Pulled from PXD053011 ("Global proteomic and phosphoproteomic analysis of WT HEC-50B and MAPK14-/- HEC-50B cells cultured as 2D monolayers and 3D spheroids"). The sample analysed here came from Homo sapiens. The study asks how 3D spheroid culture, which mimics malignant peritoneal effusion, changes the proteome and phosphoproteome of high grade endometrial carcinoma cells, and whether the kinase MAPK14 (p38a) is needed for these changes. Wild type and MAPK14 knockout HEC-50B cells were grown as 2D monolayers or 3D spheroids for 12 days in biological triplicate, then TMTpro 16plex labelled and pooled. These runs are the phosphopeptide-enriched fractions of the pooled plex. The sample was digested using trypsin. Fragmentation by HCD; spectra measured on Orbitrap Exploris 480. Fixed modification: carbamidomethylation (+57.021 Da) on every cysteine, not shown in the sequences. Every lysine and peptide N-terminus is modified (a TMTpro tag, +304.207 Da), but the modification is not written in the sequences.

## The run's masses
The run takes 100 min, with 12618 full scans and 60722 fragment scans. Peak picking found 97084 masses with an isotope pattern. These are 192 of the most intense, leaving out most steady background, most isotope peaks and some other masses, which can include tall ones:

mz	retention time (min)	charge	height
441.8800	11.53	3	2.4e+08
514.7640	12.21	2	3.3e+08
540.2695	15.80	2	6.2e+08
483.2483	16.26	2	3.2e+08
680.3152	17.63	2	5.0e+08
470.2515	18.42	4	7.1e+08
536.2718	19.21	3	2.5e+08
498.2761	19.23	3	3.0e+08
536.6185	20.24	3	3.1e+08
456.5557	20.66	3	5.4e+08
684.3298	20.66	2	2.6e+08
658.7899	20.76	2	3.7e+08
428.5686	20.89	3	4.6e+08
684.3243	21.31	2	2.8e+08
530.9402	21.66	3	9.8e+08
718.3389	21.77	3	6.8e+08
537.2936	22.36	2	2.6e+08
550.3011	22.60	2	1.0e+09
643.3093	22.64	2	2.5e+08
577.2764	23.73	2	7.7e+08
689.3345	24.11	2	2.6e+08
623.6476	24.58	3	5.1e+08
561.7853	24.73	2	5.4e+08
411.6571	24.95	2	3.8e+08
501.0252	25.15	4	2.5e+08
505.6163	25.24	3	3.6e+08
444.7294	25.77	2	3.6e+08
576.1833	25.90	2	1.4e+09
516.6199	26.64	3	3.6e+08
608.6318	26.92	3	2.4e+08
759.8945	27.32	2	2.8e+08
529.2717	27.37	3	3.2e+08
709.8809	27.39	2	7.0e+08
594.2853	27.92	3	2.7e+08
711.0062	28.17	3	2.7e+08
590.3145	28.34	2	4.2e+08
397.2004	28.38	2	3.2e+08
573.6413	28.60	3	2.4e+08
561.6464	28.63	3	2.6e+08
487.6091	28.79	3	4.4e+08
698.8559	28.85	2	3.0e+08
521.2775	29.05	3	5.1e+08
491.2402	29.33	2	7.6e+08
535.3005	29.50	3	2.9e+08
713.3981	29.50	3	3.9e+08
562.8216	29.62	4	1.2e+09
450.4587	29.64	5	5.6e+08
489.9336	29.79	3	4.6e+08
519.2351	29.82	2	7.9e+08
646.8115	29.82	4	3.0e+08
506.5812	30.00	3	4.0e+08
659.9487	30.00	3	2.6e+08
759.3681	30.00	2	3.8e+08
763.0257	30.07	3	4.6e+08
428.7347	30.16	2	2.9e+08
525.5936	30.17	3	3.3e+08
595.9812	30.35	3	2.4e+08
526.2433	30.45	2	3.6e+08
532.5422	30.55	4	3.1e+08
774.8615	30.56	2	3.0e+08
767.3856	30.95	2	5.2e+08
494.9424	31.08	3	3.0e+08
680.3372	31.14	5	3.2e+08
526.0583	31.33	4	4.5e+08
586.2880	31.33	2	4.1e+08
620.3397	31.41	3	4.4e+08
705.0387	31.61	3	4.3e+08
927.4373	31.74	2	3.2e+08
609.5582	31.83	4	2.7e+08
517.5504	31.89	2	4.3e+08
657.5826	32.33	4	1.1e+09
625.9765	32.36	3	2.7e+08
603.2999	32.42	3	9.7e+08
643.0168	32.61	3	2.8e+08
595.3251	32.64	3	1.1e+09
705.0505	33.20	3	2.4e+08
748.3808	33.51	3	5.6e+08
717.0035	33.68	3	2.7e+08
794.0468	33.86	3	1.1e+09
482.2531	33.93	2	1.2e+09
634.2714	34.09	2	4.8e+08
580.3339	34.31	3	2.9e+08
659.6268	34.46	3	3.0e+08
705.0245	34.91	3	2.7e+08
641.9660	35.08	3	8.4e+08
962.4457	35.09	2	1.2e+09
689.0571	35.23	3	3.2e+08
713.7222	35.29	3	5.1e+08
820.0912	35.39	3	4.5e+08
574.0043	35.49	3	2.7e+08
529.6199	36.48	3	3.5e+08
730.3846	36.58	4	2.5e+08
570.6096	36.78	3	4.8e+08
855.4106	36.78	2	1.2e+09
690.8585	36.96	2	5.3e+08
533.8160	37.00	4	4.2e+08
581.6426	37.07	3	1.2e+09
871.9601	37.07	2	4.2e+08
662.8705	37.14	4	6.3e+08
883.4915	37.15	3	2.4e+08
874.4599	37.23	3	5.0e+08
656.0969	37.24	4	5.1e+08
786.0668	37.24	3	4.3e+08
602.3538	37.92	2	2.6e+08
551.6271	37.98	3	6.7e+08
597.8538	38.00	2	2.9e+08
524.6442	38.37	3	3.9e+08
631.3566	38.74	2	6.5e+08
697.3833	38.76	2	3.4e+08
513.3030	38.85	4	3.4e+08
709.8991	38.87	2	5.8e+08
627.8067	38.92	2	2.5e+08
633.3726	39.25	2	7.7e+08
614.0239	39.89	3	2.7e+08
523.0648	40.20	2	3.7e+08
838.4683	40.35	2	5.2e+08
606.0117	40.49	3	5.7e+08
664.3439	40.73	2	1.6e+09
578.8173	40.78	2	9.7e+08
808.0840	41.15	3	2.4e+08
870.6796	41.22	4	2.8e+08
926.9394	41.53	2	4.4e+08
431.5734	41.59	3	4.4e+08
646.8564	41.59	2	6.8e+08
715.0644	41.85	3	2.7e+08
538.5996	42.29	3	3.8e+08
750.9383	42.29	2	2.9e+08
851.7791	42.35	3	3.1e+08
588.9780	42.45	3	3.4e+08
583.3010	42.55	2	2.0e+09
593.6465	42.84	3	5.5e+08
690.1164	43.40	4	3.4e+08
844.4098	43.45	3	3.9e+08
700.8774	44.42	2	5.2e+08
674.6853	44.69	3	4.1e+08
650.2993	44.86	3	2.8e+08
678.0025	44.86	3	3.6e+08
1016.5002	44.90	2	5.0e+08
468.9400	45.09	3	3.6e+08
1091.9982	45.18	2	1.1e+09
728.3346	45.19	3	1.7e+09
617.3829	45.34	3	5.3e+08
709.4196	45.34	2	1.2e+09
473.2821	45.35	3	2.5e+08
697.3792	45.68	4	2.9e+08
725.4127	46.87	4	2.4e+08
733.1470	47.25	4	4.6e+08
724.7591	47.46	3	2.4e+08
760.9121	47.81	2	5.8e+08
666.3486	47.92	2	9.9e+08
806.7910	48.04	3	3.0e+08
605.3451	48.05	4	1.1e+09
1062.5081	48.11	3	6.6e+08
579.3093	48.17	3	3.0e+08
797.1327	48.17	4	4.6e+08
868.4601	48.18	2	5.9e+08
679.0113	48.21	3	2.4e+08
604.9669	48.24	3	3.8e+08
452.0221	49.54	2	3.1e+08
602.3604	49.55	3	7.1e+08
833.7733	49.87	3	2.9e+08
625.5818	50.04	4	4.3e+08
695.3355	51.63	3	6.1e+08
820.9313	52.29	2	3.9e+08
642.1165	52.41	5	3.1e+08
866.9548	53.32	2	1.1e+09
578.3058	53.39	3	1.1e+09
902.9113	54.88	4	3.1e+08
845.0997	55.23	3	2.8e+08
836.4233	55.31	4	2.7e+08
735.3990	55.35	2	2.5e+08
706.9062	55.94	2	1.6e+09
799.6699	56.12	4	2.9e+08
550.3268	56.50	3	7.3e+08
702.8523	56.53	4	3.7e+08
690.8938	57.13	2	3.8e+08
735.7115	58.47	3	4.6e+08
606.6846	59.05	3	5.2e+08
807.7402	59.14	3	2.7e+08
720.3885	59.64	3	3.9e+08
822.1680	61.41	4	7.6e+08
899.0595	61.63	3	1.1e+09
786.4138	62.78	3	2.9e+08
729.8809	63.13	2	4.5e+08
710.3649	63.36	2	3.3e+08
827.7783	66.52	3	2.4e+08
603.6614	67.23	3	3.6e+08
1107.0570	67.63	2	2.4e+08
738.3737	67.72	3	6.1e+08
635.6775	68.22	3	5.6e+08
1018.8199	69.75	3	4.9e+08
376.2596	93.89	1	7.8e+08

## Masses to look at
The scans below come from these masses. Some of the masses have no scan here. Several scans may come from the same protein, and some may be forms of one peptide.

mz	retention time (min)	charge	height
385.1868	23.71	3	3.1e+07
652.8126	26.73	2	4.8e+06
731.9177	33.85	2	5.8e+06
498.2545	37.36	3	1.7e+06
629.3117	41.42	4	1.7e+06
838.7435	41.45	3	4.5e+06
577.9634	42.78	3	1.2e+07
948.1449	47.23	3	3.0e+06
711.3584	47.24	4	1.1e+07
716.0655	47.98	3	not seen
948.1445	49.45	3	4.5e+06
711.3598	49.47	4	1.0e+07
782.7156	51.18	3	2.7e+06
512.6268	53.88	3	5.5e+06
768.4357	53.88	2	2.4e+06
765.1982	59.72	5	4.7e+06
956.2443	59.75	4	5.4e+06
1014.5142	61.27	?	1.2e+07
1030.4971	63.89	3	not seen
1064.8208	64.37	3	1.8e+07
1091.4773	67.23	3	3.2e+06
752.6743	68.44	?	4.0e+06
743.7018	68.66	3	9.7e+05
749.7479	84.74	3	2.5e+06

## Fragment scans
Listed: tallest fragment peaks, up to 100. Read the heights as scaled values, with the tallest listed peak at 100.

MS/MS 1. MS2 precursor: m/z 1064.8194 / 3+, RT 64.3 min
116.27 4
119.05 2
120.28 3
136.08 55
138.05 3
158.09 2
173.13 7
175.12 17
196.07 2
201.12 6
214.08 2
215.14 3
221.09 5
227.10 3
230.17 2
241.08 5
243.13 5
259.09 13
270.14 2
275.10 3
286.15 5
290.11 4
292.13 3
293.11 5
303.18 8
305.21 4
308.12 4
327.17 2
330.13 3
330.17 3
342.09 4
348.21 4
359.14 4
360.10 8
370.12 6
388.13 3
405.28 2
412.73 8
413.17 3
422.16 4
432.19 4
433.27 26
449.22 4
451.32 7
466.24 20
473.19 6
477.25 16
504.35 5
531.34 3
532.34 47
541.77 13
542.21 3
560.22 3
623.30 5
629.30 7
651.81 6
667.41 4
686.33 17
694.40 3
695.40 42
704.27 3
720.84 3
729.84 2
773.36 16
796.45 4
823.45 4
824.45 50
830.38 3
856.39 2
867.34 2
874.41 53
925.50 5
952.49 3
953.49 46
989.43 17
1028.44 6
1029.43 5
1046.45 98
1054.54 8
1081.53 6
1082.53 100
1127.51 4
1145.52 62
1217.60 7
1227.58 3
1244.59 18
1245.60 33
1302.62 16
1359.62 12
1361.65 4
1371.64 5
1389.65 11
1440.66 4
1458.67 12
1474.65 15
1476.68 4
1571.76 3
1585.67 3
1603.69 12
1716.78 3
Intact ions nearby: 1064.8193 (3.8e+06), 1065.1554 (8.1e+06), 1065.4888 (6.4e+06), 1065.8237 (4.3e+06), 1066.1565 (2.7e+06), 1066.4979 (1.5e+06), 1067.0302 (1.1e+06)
Candidate: QVYEEEYGSSLEDDVVGDTSGYYQR (0.99)
Source protein: Annexin A5 (ANXA5, P08758)
Ions assigned: 136.08 imm Y, 158.09 y1-17, 173.13 int SL-28, 175.12 y1, 201.12 int SL, 215.14 int LE-28, 221.09 int YG, 241.08 int EE-18, 243.13 int LE, 259.09 int EE, 275.10 int YE-18, 286.15 y2-17, 290.11 int YGS-18, 292.13 int YQ, 293.11 int YE, 303.18 y2, 305.21 tag ion, 308.12 int YGS, 330.13 int DDV, 330.17 int SLE, 342.09 int EDD-18, 360.10 int EDD, 370.12 int EEE-18, 388.13 int EEE, 405.28 a1, 422.16 int YEE, 433.27 b1, 449.22 y3-17, 466.24 y3, 473.19 int LEDD, 504.35 a2, 532.34 b2, 629.30 y4, 667.41 a3, 686.33 y5, 695.40 b3, 773.36 y6, 796.45 a4, 824.45 b4, 856.39 y7-18, 874.41 y7, 925.50 a5, 953.49 b5, 989.43 y8, 1028.44 y9-18, 1029.43 y9-17, 1046.45 y9, 1054.54 a6, 1082.53 b6, 1127.51 y10-18, 1145.52 y10, 1217.60 a7, 1227.58 b7-18, 1244.59 y11, 1245.60 b7, 1302.62 b8, 1359.62 y12, 1361.65 a9, 1371.64 b9-18, 1389.65 b9, 1458.67 b10-18, 1474.65 y13, 1476.68 b10, 1571.76 b11-18, 1585.67 y14-18, 1603.69 y14, 1716.78 y15

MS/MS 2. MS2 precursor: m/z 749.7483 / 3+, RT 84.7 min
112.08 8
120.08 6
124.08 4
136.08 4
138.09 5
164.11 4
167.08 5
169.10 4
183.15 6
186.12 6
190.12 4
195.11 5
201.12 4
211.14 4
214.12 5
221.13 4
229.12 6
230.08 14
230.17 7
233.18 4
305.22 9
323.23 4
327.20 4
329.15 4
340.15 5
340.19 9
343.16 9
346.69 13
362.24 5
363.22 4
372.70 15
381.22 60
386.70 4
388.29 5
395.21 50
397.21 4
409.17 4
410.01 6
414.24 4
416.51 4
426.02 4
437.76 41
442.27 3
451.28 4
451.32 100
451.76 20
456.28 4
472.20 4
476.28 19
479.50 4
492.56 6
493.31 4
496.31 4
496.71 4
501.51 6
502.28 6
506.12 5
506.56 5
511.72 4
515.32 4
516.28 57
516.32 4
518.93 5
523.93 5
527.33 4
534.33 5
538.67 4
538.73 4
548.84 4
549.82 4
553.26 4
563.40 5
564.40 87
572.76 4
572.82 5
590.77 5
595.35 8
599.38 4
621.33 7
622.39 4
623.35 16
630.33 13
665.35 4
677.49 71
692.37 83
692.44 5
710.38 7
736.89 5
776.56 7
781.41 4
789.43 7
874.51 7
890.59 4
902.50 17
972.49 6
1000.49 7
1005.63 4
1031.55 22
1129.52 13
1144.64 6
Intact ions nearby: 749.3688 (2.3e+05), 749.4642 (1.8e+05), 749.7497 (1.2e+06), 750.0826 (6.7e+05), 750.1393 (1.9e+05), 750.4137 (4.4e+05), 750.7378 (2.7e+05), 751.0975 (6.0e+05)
Candidate: GNFS[+79.9663]PLELDNVLLK (0.99)
Source protein: Rho GTPase-activating protein 29 (ARHGAP29, Q52LW3)
Ions assigned: 120.08 imm F, 183.15 int PL-28, 186.12 int NV-28, 201.12 int LD-28, 211.14 int PL, 214.12 int NV, 229.12 int LD, 230.08 int DN, 305.22 tag ion, 327.20 int NVL, 329.15 int DNV, 340.19 int PLE, 343.16 int LDN, 362.24 b1, 451.32 y1, 472.20 int ELDN, 476.28 b2, 564.40 y2, 595.35 a3, 623.35 b3, 677.49 y3, 692.37 b4-98, 776.56 y4, 789.43 b5-98, 890.59 y5, 902.50 b6-98, 972.49 a6, 1000.49 b6, 1005.63 y6, 1031.55 b7-98, 1129.52 b7, 1144.64 b8-98

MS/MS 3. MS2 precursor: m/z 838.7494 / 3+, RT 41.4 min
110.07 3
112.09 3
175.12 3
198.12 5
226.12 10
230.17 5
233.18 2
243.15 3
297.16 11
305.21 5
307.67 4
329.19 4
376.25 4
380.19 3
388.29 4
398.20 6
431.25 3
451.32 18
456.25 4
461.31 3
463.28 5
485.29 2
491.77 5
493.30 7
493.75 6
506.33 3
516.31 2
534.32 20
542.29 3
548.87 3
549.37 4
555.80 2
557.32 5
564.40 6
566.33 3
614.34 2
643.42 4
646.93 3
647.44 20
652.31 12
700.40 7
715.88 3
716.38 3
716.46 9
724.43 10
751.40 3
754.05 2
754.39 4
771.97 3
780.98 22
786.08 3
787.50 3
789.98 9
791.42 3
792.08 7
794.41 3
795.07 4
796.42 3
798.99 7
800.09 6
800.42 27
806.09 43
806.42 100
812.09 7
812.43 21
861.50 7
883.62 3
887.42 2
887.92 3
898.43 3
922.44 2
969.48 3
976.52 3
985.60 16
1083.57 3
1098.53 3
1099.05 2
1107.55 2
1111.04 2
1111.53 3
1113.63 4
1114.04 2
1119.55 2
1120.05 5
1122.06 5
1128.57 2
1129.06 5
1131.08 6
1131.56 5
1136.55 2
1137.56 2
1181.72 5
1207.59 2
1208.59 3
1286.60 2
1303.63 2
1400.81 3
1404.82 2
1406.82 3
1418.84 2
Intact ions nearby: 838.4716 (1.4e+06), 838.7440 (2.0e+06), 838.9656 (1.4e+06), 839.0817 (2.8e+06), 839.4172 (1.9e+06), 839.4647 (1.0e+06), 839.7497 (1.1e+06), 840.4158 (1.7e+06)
Candidate: RLS[+79.9663]LGQGDSTEAATEERGPR (0.99)
Source protein: Protein FAM83H (FAM83H, Q6ZRV2)
Ions assigned: 112.09 imm R-17, 175.12 y1, 243.15 y4^2, 305.21 tag ion, 307.67 y5^2, 329.19 y3, 461.31 b1, 485.29 y4, 493.75 y9^2, 557.32 b8-98^2, 614.34 y5, 643.42 b3-98, 652.31 y12^2, 715.88 b11-98^2, 716.38 b11-98^2 M+1, 751.40 b12-98^2, 806.09 p-98^3, 806.42 p-98^3 M+1, 887.42 y17^2, 887.92 y17^2 M+1, 898.43 y8-17, 969.48 y9-17, 1113.63 b8-98, 1286.60 y12-17, 1303.63 y12
Likely also present: ASAPS[+79.9663]PNAQVACDHCLK, charge 3, m/z 838.74; its peaks: 451.32 y1, 463.28 b2, 534.32 b3, 564.40 y2, 724.43 y3, 861.50 y4, 976.52 y5, 1136.55 y6, 1207.59 y7

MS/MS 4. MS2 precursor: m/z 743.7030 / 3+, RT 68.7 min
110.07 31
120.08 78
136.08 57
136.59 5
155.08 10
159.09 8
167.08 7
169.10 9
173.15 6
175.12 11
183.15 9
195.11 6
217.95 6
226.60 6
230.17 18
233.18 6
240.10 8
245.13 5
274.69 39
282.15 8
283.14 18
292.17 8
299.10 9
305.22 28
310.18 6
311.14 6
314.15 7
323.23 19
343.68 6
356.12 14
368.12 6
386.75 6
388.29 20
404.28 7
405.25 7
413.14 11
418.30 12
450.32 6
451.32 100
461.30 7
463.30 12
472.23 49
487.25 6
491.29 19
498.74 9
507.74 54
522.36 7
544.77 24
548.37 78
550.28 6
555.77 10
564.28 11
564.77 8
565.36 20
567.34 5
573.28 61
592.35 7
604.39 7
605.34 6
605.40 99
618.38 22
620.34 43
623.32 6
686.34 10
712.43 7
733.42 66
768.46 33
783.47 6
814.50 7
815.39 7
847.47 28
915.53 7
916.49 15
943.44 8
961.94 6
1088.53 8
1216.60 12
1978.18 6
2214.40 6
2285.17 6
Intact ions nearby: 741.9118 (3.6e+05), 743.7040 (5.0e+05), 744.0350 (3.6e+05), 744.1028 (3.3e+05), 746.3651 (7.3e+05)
Candidate: WELNS[+79.9663]GDGAFYGPK (0.99)
Source protein: Threonine--tRNA ligase 1, cytoplasmic (TARS1, P26639)
Ions assigned: 120.08 imm F, 136.08 imm Y, 155.08 int GP, 159.09 imm W, 274.69 y2^2, 283.14 int FY-28, 305.22 tag ion, 311.14 int FY, 451.32 y1, 463.30 a1, 491.29 b1, 548.37 y2, 592.35 a2, 605.40 y3, 620.34 b2, 733.42 b3, 768.46 y4, 847.47 b4, 915.53 y5, 916.49 b5-98, 1088.53 b7-98, 1216.60 b9-98

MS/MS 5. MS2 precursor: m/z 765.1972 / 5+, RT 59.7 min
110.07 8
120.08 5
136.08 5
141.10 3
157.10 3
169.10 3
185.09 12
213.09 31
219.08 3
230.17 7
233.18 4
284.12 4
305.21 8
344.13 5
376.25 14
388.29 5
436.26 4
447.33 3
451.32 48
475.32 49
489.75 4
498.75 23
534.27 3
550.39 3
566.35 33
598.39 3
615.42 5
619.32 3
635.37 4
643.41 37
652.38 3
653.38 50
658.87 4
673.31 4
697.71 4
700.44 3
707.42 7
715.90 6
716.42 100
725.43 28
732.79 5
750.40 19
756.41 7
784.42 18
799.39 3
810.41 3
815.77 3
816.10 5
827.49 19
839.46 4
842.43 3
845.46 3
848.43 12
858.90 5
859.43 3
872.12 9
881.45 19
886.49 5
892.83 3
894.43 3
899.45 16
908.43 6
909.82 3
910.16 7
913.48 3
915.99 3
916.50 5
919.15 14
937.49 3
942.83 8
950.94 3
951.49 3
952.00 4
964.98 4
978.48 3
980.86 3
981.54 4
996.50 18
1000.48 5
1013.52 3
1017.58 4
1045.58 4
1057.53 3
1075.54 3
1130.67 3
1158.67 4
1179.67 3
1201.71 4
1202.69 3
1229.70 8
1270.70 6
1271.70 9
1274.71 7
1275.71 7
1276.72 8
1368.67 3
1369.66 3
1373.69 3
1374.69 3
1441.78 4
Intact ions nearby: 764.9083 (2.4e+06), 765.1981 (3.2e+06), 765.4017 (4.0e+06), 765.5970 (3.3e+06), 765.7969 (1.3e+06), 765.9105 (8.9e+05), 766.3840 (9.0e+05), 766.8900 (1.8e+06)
Candidate: AVPAPSPGPTHNS[+79.9663]PELGRPPAAGVLAPDMSDK (0.99)
Source protein: Protein FAM83H (FAM83H, Q6ZRV2)
Ions assigned: 110.07 imm H, 141.10 int PA-28, 157.10 int GV, 169.10 int PA, 185.09 int PS, 213.09 int PD, 219.08 int MS, 284.12 int APD, 305.21 tag ion, 344.13 int PDM, 376.25 b1, 447.33 a2, 451.32 y1, 475.32 b2, 489.75 y6-18^2, 498.75 y6^2, 534.27 y7^2, 566.35 y2, 615.42 a4, 635.37 y3-18, 643.41 b4, 653.38 y3, 658.87 b11^2, 715.90 b12^2, 750.40 b13-98^2, 784.42 y4, 799.39 b13^2, 827.49 b6, 848.43 b23^3, 881.45 b24^3, 899.45 y5, 919.15 b25^3, 942.83 b26^3, 978.48 y6-18, 996.50 y6, 1013.52 b28^3, 1075.54 b18^2, 1179.67 b10

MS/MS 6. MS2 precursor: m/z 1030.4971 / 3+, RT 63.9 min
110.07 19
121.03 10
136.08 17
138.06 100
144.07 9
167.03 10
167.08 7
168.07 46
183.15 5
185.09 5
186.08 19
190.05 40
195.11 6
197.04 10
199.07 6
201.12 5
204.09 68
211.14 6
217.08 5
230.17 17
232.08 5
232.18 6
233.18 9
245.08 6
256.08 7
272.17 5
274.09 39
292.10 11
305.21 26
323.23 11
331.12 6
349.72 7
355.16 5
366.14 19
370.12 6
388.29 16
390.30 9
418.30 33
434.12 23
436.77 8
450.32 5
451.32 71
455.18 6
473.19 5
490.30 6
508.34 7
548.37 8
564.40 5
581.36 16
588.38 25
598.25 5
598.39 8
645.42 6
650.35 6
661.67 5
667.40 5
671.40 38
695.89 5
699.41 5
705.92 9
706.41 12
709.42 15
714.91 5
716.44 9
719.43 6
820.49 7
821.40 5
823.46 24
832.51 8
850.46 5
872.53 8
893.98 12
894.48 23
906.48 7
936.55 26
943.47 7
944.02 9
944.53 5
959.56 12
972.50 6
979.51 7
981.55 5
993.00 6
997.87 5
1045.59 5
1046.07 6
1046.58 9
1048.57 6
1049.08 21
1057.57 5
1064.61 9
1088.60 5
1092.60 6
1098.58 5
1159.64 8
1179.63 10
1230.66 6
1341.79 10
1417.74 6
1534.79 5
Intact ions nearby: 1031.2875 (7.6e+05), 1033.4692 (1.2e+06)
Candidate: none found

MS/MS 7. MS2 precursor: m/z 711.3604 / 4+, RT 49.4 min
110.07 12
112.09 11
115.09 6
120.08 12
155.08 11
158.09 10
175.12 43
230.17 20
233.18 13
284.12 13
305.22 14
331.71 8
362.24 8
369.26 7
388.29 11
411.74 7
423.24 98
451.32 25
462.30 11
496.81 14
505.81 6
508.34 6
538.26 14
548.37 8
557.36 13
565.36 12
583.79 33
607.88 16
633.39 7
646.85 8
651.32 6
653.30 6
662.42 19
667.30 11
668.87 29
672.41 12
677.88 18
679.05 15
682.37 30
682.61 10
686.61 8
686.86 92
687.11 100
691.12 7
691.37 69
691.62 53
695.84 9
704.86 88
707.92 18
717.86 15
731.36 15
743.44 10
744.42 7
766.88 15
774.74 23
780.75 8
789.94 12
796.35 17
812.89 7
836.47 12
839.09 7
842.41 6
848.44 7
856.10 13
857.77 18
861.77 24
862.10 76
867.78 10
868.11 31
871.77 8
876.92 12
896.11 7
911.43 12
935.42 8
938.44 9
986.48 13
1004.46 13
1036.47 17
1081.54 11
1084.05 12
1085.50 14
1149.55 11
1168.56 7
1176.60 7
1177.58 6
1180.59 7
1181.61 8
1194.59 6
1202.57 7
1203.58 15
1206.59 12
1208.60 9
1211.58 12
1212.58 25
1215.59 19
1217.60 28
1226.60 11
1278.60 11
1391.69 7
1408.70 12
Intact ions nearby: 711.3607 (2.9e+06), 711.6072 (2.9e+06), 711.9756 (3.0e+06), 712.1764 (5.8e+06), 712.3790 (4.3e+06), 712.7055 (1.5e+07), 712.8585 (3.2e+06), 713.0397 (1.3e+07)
Candidate: KGES[+79.9663]QTDIEITREEDFTR (0.98)
Source protein: T-complex protein 1 subunit gamma (CCT3, P49368)
Ions assigned: 112.09 imm R-17, 120.08 imm F, 158.09 y1-17, 175.12 y1, 305.22 tag ion, 369.26 b1^2, 423.24 y3, 462.30 b3^2, 496.81 b4-98^2, 538.26 y4, 583.79 y9^2, 667.30 y5, 668.87 b7-98^2, 686.86 p-98^4, 687.11 p-98^4 M+1, 695.84 y11-18^2, 704.86 y11^2, 717.86 b7^2, 789.94 b9-98^2, 796.35 y6, 812.89 y13^2, 876.92 y14^2, 911.43 y15-98^2, 935.42 y7-17, 1004.46 y17-98^2, 1036.47 y8-17, 1149.55 y9-17, 1278.60 y10-17, 1391.69 y11-17, 1408.70 y11

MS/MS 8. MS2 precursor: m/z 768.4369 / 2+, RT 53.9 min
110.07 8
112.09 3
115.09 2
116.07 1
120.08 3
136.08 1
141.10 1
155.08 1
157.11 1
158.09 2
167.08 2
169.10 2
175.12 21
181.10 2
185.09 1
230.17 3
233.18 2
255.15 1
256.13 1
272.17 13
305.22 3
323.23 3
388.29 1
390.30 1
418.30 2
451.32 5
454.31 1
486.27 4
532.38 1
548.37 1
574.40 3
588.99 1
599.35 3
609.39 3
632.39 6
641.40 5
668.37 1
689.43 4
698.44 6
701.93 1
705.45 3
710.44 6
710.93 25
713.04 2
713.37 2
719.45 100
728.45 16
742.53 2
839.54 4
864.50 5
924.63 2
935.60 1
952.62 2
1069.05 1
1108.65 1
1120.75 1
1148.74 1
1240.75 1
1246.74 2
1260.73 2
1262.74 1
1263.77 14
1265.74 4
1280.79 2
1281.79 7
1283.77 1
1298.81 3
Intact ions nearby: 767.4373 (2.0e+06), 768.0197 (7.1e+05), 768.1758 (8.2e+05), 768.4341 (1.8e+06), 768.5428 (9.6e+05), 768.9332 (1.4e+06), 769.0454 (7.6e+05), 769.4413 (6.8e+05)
Candidate: IRPVS[+79.9663]LPVDR (0.99)
Source protein: Rho GTPase-activating protein 29 (ARHGAP29, Q52LW3)
Ions assigned: 112.09 imm R-17, 157.11 y1-18, 158.09 y1-17, 175.12 y1, 305.22 tag ion, 390.30 a1, 418.30 b1, 486.27 y4, 574.40 b2, 599.35 y5, 632.39 b9-98^2, 719.45 p-98^2, 839.54 b5-98, 864.50 y8-98, 952.62 b6-98, 1148.74 b8-98, 1263.77 b9-98

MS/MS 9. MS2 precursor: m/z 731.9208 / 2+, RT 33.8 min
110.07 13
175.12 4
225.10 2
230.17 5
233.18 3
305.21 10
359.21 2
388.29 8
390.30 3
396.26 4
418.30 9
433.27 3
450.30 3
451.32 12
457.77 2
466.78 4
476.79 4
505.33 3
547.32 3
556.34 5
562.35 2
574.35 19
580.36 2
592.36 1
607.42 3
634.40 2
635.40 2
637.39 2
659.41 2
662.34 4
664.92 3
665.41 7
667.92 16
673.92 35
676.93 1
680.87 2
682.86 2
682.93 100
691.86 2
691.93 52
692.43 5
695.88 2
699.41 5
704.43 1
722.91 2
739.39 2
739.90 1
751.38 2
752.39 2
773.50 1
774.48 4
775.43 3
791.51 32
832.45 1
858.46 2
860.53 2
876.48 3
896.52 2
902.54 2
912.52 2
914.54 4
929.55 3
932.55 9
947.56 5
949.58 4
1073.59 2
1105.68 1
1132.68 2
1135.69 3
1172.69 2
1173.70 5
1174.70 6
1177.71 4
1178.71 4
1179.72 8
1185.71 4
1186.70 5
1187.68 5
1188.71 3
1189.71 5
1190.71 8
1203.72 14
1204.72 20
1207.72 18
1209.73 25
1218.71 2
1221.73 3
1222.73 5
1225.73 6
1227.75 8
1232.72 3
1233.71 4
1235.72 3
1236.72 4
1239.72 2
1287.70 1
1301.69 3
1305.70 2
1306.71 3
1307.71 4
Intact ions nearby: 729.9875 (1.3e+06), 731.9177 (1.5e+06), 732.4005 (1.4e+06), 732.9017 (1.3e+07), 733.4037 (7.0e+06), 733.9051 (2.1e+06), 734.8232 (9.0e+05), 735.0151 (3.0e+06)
Candidate: LSS[+79.9663]PSRK (0.75)
Source protein: S phase cyclin A-associated protein in the endoplasmic reticulum (SCAPER, Q9BY12), if the peptide is right
Ions assigned: 305.21 tag ion, 390.30 a1, 396.26 y4^2, 418.30 b1, 451.32 y1, 457.77 b6-98^2, 505.33 b2, 574.35 b3-98, 607.42 y2, 682.93 p-98^2, 722.91 p-18^2, 751.38 b4-18, 773.50 y4-18, 774.48 y4-17, 791.51 y4, 860.53 y5-98, 914.54 b6-98, 947.56 y6-98

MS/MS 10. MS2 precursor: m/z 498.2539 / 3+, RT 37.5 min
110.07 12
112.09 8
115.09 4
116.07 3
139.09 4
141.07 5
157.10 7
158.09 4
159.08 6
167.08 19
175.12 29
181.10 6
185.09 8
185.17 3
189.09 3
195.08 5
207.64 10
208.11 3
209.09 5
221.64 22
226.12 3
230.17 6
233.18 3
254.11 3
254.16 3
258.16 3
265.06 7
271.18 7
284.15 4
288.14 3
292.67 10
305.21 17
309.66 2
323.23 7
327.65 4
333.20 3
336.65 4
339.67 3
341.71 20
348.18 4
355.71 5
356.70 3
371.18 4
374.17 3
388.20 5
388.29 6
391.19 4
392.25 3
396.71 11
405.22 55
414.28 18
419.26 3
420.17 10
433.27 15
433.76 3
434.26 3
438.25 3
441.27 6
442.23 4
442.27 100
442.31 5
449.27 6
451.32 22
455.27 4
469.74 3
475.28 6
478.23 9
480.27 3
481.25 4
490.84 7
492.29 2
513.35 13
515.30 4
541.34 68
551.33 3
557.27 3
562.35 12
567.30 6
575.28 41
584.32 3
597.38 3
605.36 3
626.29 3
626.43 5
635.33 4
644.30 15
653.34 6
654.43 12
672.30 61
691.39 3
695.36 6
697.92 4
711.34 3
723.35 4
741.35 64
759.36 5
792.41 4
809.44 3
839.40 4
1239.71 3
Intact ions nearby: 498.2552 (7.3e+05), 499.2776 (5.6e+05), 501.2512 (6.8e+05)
Candidate: HVIPS[+79.9663]PSTDR (0.99)
Source protein: S phase cyclin A-associated protein in the endoplasmic reticulum (SCAPER, Q9BY12)
Ions assigned: 110.07 imm H, 112.09 imm R-17, 157.10 int PS-28, 158.09 y1-17, 167.08 int PS-18, 175.12 y1, 185.09 int PS, 189.09 int ST, 221.64 b1^2, 265.06 int PS[+79.9663], 271.18 b2^2, 288.14 y5^2, 305.21 tag ion, 371.18 y7-98^2, 374.17 y3-17, 391.19 y3, 414.28 a1, 420.17 y7^2, 442.27 b1, 478.23 y4, 513.35 a2, 541.34 b2, 557.27 y5-18, 575.28 y5, 626.43 a3, 644.30 y6-98, 654.43 b3, 741.35 y7-98

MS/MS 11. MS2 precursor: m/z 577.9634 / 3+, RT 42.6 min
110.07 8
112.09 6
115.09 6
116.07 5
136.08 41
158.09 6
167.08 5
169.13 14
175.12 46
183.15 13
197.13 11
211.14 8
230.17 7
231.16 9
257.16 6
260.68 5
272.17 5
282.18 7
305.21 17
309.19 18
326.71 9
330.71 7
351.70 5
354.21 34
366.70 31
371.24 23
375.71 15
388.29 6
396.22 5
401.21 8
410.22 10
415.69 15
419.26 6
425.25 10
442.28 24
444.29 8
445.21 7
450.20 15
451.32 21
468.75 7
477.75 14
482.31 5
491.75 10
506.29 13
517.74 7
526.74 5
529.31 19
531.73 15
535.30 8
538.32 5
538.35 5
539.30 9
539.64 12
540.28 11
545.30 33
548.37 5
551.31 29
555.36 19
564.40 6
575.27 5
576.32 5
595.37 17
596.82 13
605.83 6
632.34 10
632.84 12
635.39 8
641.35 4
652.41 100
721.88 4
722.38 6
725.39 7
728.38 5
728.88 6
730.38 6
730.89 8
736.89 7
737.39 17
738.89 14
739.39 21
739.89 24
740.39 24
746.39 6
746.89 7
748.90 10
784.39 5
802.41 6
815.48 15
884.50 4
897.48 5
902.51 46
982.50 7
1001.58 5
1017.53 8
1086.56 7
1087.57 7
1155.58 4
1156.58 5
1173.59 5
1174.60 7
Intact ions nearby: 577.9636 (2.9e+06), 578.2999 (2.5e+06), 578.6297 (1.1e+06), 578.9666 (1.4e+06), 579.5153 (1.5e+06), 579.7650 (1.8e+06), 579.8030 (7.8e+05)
Candidate: RSS[+79.9663]DSYPLAPVR (0.75); else RS[+79.9663]SDSYPLAPVR (0.25)
The doubt is over which residue is modified.
Source protein: Rho GTPase-activating protein 29 (ARHGAP29, Q52LW3)
Ions assigned for the first candidate: 112.09 imm R-17, 136.08 imm Y, 158.09 y1-17, 169.13 int PV-28, 175.12 y1, 183.15 int PL-28, 197.13 int PV, 211.14 int PL, 231.16 b1^2, 257.16 y2-17, 282.18 int PLA, 305.21 tag ion, 309.19 b3-98^2, 326.71 y6^2, 354.21 y3-17, 366.70 b4-98^2, 371.24 y3, 410.22 b5-98^2, 415.69 b4^2, 425.25 y4-17, 442.28 y4, 450.20 b5-18^2, 491.75 b6-98^2, 531.73 b6-18^2, 540.28 b7-98^2, 545.30 p-98^3, 555.36 y5, 596.82 b8-98^2, 632.34 b9-98^2, 632.84 b9-98^2 M+1, 635.39 y6-17, 652.41 y6, 815.48 y7, 884.50 y8-18, 902.51 y8, 982.50 b6-98, 1017.53 y9, 1086.56 y10-98, 1087.57 y10-98 M+1, 1173.59 y11-98, 1174.60 y11-98 M+1

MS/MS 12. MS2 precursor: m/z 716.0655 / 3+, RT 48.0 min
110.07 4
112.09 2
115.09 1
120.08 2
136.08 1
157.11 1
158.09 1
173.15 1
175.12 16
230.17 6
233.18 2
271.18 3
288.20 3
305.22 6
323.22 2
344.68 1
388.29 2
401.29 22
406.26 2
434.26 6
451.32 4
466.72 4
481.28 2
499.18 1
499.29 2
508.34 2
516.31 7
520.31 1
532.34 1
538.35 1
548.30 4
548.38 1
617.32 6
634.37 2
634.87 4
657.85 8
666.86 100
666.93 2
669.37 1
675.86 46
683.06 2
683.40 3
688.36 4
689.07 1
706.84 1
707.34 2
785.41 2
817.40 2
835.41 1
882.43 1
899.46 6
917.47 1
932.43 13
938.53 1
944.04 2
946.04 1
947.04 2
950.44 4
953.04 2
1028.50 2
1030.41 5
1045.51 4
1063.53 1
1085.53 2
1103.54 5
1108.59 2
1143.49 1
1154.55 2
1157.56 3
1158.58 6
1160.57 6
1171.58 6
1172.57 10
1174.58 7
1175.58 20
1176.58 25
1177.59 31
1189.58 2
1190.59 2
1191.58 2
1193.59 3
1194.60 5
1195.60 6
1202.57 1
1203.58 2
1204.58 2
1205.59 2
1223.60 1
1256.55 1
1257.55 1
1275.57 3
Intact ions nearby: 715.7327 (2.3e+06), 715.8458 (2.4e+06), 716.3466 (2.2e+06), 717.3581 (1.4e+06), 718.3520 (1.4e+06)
Candidate: no confident match

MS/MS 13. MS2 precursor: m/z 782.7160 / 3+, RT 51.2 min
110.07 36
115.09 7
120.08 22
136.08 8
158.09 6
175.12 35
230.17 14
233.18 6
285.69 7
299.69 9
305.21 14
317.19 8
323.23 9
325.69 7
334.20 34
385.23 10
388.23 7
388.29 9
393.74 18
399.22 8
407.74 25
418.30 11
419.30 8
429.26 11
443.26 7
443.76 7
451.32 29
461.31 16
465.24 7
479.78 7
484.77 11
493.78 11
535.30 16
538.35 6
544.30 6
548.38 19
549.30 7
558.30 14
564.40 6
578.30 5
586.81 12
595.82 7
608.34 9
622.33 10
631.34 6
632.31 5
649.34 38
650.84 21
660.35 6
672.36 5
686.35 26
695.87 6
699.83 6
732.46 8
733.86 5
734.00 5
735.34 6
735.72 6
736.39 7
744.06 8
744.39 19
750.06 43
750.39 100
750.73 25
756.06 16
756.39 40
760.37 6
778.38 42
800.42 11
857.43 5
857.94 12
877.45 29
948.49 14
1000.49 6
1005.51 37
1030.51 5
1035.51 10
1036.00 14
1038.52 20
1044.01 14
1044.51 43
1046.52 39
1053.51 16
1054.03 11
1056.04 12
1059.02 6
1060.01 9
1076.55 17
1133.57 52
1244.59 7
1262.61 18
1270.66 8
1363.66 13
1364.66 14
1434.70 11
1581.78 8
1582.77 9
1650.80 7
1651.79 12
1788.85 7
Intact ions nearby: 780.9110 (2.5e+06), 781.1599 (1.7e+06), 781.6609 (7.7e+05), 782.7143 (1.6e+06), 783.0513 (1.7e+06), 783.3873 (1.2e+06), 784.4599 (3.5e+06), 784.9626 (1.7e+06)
Candidate: RHS[+79.9663]FATEGAGAVENFAAAR (0.99)
Source protein: Protein FAM83H (FAM83H, Q6ZRV2)
Ions assigned: 110.07 imm H, 120.08 imm F, 158.09 y1-17, 175.12 y1, 299.69 b2^2, 305.21 tag ion, 317.19 y3, 334.20 b3-98^2, 388.23 y4, 407.74 b4-98^2, 443.26 b5-98^2, 443.76 b5-98^2 M+1, 461.31 b1, 493.78 b6-98^2, 535.30 y5, 558.30 b7-98^2, 586.81 b8-98^2, 622.33 b9-98^2, 632.31 y6-17, 649.34 y6, 650.84 b10-98^2, 686.35 b11-98^2, 699.83 b10^2, 750.06 p-98^3, 750.39 p-98^3 M+1, 760.37 y7-18, 778.38 y7, 800.42 b13-98^2, 857.43 b14-98^2, 877.45 y8, 948.49 y9, 1005.51 y10, 1076.55 y11, 1133.57 y12, 1244.59 y13-18, 1262.61 y13, 1363.66 y14, 1364.66 y14 M+1, 1434.70 y15, 1581.78 y16, 1582.77 y16 M+1, 1650.80 y17-98, 1651.79 y17-98 M+1

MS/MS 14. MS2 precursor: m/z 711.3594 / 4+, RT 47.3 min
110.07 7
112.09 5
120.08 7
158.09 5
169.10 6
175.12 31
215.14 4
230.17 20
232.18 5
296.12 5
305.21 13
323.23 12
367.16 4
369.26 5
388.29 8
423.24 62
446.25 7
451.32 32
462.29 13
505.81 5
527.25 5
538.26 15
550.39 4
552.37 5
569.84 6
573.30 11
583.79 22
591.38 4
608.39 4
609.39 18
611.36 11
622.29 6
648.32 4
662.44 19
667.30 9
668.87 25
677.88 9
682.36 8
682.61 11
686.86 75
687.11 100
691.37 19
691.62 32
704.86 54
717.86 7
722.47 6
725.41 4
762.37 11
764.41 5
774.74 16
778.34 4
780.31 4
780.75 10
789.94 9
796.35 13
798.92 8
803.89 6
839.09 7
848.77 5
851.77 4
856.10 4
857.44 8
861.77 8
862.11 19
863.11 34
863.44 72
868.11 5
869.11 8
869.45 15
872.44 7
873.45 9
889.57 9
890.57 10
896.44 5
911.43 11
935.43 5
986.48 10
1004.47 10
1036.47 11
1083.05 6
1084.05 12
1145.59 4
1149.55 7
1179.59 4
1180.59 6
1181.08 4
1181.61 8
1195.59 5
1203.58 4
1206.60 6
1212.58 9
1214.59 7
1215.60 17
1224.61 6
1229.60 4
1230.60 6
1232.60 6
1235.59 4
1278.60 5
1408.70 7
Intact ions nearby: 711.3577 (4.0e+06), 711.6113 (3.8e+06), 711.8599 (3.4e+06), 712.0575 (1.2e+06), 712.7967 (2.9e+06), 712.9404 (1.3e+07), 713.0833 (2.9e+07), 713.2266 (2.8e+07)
The same precursor as scan 7, but 2 min earlier. A modification may sit on another residue here, which would move the fragments between the two sites. Recurring here: that scan's y1, y3, y4, y5, y6, y9^2, y11 and y11^2.
Candidate: KGESQT[+79.9663]DIEITREEDFTR (0.95)
Source protein: T-complex protein 1 subunit gamma (CCT3, P49368)
Ions assigned: 112.09 imm R-17, 120.08 imm F, 158.09 y1-17, 175.12 y1, 305.21 tag ion, 369.26 b1^2, 423.24 y3, 462.29 b3^2, 505.81 b4^2, 527.25 y8^2, 538.26 y4, 569.84 b5^2, 583.79 y9^2, 611.36 b6-98^2, 648.32 y10^2, 667.30 y5, 668.87 b7-98^2, 686.86 p-98^4, 687.11 p-98^4 M+1, 704.86 y11^2, 717.86 b7^2, 725.41 b8-98^2, 762.37 y12^2, 778.34 y6-18, 789.94 b9-98^2, 796.35 y6, 803.89 y13-98^2, 911.43 y15-98^2, 935.43 y7-17, 1004.47 y17-98^2, 1036.47 y8-17, 1149.55 y9-17, 1278.60 y10-17, 1408.70 y11

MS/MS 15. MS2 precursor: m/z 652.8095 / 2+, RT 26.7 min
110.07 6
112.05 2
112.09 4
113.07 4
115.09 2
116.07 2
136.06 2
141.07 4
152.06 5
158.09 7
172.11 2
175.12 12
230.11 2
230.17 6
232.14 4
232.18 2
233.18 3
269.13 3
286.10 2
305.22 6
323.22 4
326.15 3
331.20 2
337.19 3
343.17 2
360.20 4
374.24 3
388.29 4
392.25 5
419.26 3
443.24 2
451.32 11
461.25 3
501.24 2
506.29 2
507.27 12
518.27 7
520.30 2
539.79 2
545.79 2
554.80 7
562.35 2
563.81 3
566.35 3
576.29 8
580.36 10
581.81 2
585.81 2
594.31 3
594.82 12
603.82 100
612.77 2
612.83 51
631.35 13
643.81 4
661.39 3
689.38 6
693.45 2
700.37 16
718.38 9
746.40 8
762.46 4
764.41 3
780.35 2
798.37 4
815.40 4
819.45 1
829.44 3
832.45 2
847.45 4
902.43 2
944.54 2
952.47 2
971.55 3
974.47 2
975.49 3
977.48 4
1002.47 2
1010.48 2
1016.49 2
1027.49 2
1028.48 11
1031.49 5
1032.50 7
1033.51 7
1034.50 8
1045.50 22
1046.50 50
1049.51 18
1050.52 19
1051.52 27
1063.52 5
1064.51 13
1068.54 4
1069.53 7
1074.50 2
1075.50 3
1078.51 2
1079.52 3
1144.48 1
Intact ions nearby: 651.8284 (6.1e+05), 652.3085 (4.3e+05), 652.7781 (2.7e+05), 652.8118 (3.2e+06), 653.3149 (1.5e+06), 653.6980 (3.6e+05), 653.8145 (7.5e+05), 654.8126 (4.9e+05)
Candidate: SDS[+79.9663]LGTQGR (0.99)
Source protein: Protein FAM83H (FAM83H, Q6ZRV2)
Ions assigned: 112.09 imm R-17, 158.09 y1-17, 175.12 y1, 232.14 y2, 305.22 tag ion, 343.17 y3-17, 360.20 y3, 392.25 b1, 443.24 y4-18, 461.25 y4, 501.24 y5-17, 507.27 b2, 518.27 y5, 576.29 b3-98, 603.82 p-98^2, 631.35 y6, 643.81 p-18^2, 689.38 b4-98, 700.37 y7-98, 746.40 b5-98, 815.40 y8-98, 847.45 b6-98

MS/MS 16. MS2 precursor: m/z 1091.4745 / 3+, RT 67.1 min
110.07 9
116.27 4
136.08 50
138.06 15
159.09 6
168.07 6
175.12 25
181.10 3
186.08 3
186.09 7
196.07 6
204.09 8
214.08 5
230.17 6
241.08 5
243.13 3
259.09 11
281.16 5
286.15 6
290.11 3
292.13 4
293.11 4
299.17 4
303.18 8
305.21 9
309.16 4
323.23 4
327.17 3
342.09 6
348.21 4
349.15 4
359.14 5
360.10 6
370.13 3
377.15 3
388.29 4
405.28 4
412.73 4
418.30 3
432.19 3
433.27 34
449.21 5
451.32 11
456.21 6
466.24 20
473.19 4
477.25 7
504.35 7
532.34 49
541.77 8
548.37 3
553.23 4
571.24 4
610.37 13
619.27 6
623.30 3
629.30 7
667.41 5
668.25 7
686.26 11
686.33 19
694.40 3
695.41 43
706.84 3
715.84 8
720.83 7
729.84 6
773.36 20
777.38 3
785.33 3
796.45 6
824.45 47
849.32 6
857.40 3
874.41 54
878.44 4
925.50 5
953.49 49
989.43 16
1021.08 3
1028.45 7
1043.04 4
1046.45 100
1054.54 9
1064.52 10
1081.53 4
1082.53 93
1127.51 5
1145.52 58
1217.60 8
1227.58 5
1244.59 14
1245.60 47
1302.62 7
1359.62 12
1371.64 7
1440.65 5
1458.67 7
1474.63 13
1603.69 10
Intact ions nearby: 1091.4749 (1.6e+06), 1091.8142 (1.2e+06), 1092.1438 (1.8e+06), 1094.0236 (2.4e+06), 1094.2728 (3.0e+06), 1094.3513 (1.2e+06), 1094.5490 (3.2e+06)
Relative to scan 1, this peptide measures about 79.97 Da heavier. Recurring here: scan 1's y7, y8, y9, y10, y11, y12, y13 and y14.
Candidate: QVYEEEYGS[+79.9663]SLEDDVVGDTSGYYQR (0.75); else QVYEEEYGSS[+79.9663]LEDDVVGDTSGYYQR (0.25)
The doubt is over which residue is modified.
Source protein: Annexin A5 (ANXA5, P08758)
Ions assigned for the first candidate: 136.08 imm Y, 175.12 y1, 241.08 int EE-18, 243.13 int LE, 259.09 int EE, 286.15 y2-17, 292.13 int YQ, 293.11 int YE, 303.18 y2, 305.21 tag ion, 342.09 int EDD-18, 360.10 int EDD, 405.28 a1, 433.27 b1, 449.21 y3-17, 466.24 y3, 473.19 int LEDD, 504.35 a2, 532.34 b2, 629.30 y4, 667.41 a3, 686.33 y5, 695.41 b3, 773.36 y6, 796.45 a4, 824.45 b4, 874.41 y7, 925.50 a5, 953.49 b5, 989.43 y8, 1028.45 y9-18, 1046.45 y9, 1054.54 a6, 1064.52 b6-18, 1082.53 b6, 1127.51 y10-18, 1145.52 y10, 1217.60 a7, 1227.58 b7-18, 1244.59 y11, 1245.60 b7, 1302.62 b8, 1359.62 y12, 1371.64 b9-98, 1458.67 b10-98, 1474.63 y13, 1603.69 y14

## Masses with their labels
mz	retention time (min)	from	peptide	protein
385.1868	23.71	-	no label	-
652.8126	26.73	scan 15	SDS[+79.9663]LGTQGR	FAM83H
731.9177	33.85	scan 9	LSS[+79.9663]PSRK (uncertain)	SCAPER, if the peptide is right
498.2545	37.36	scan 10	HVIPS[+79.9663]PSTDR	SCAPER
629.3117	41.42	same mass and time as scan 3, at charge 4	RLS[+79.9663]LGQGDSTEAATEERGPR	FAM83H
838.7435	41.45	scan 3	RLS[+79.9663]LGQGDSTEAATEERGPR	FAM83H
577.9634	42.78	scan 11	RSS[+79.9663]DSYPLAPVR (site uncertain)	ARHGAP29
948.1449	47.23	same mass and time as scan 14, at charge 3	KGESQT[+79.9663]DIEITREEDFTR	CCT3
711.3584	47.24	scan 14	KGESQT[+79.9663]DIEITREEDFTR	CCT3
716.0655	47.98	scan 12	no label	-
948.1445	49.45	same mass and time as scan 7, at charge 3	KGES[+79.9663]QTDIEITREEDFTR	CCT3
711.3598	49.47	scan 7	KGES[+79.9663]QTDIEITREEDFTR	CCT3
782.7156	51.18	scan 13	RHS[+79.9663]FATEGAGAVENFAAAR	FAM83H
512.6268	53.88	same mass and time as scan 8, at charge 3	IRPVS[+79.9663]LPVDR	ARHGAP29
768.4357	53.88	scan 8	IRPVS[+79.9663]LPVDR	ARHGAP29
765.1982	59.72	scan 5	AVPAPSPGPTHNS[+79.9663]PELGRPPAAGVLAPDMSDK	FAM83H
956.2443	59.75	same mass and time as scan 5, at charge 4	AVPAPSPGPTHNS[+79.9663]PELGRPPAAGVLAPDMSDK	FAM83H
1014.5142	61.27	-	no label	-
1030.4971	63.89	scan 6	no label	-
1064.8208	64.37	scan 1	QVYEEEYGSSLEDDVVGDTSGYYQR	ANXA5
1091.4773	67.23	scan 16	QVYEEEYGS[+79.9663]SLEDDVVGDTSGYYQR (site uncertain)	ANXA5
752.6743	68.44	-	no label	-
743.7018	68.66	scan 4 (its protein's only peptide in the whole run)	WELNS[+79.9663]GDGAFYGPK	TARS1 (rests on one peptide)
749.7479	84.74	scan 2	GNFS[+79.9663]PLELDNVLLK	ARHGAP29

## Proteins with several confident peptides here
- Scans 2, 8 and 11: 3 peptides of Rho GTPase-activating protein 29 (ARHGAP29, Q52LW3). These scans cover residues 187-200, 1015-1024 and 1142-1153 of its 1261 residues.
- Scans 3, 5, 13 and 15: 4 peptides of Protein FAM83H (FAM83H, Q6ZRV2). These scans cover residues 409-427, 1001-1020, 1056-1087 and 1096-1104 of its 1179 residues.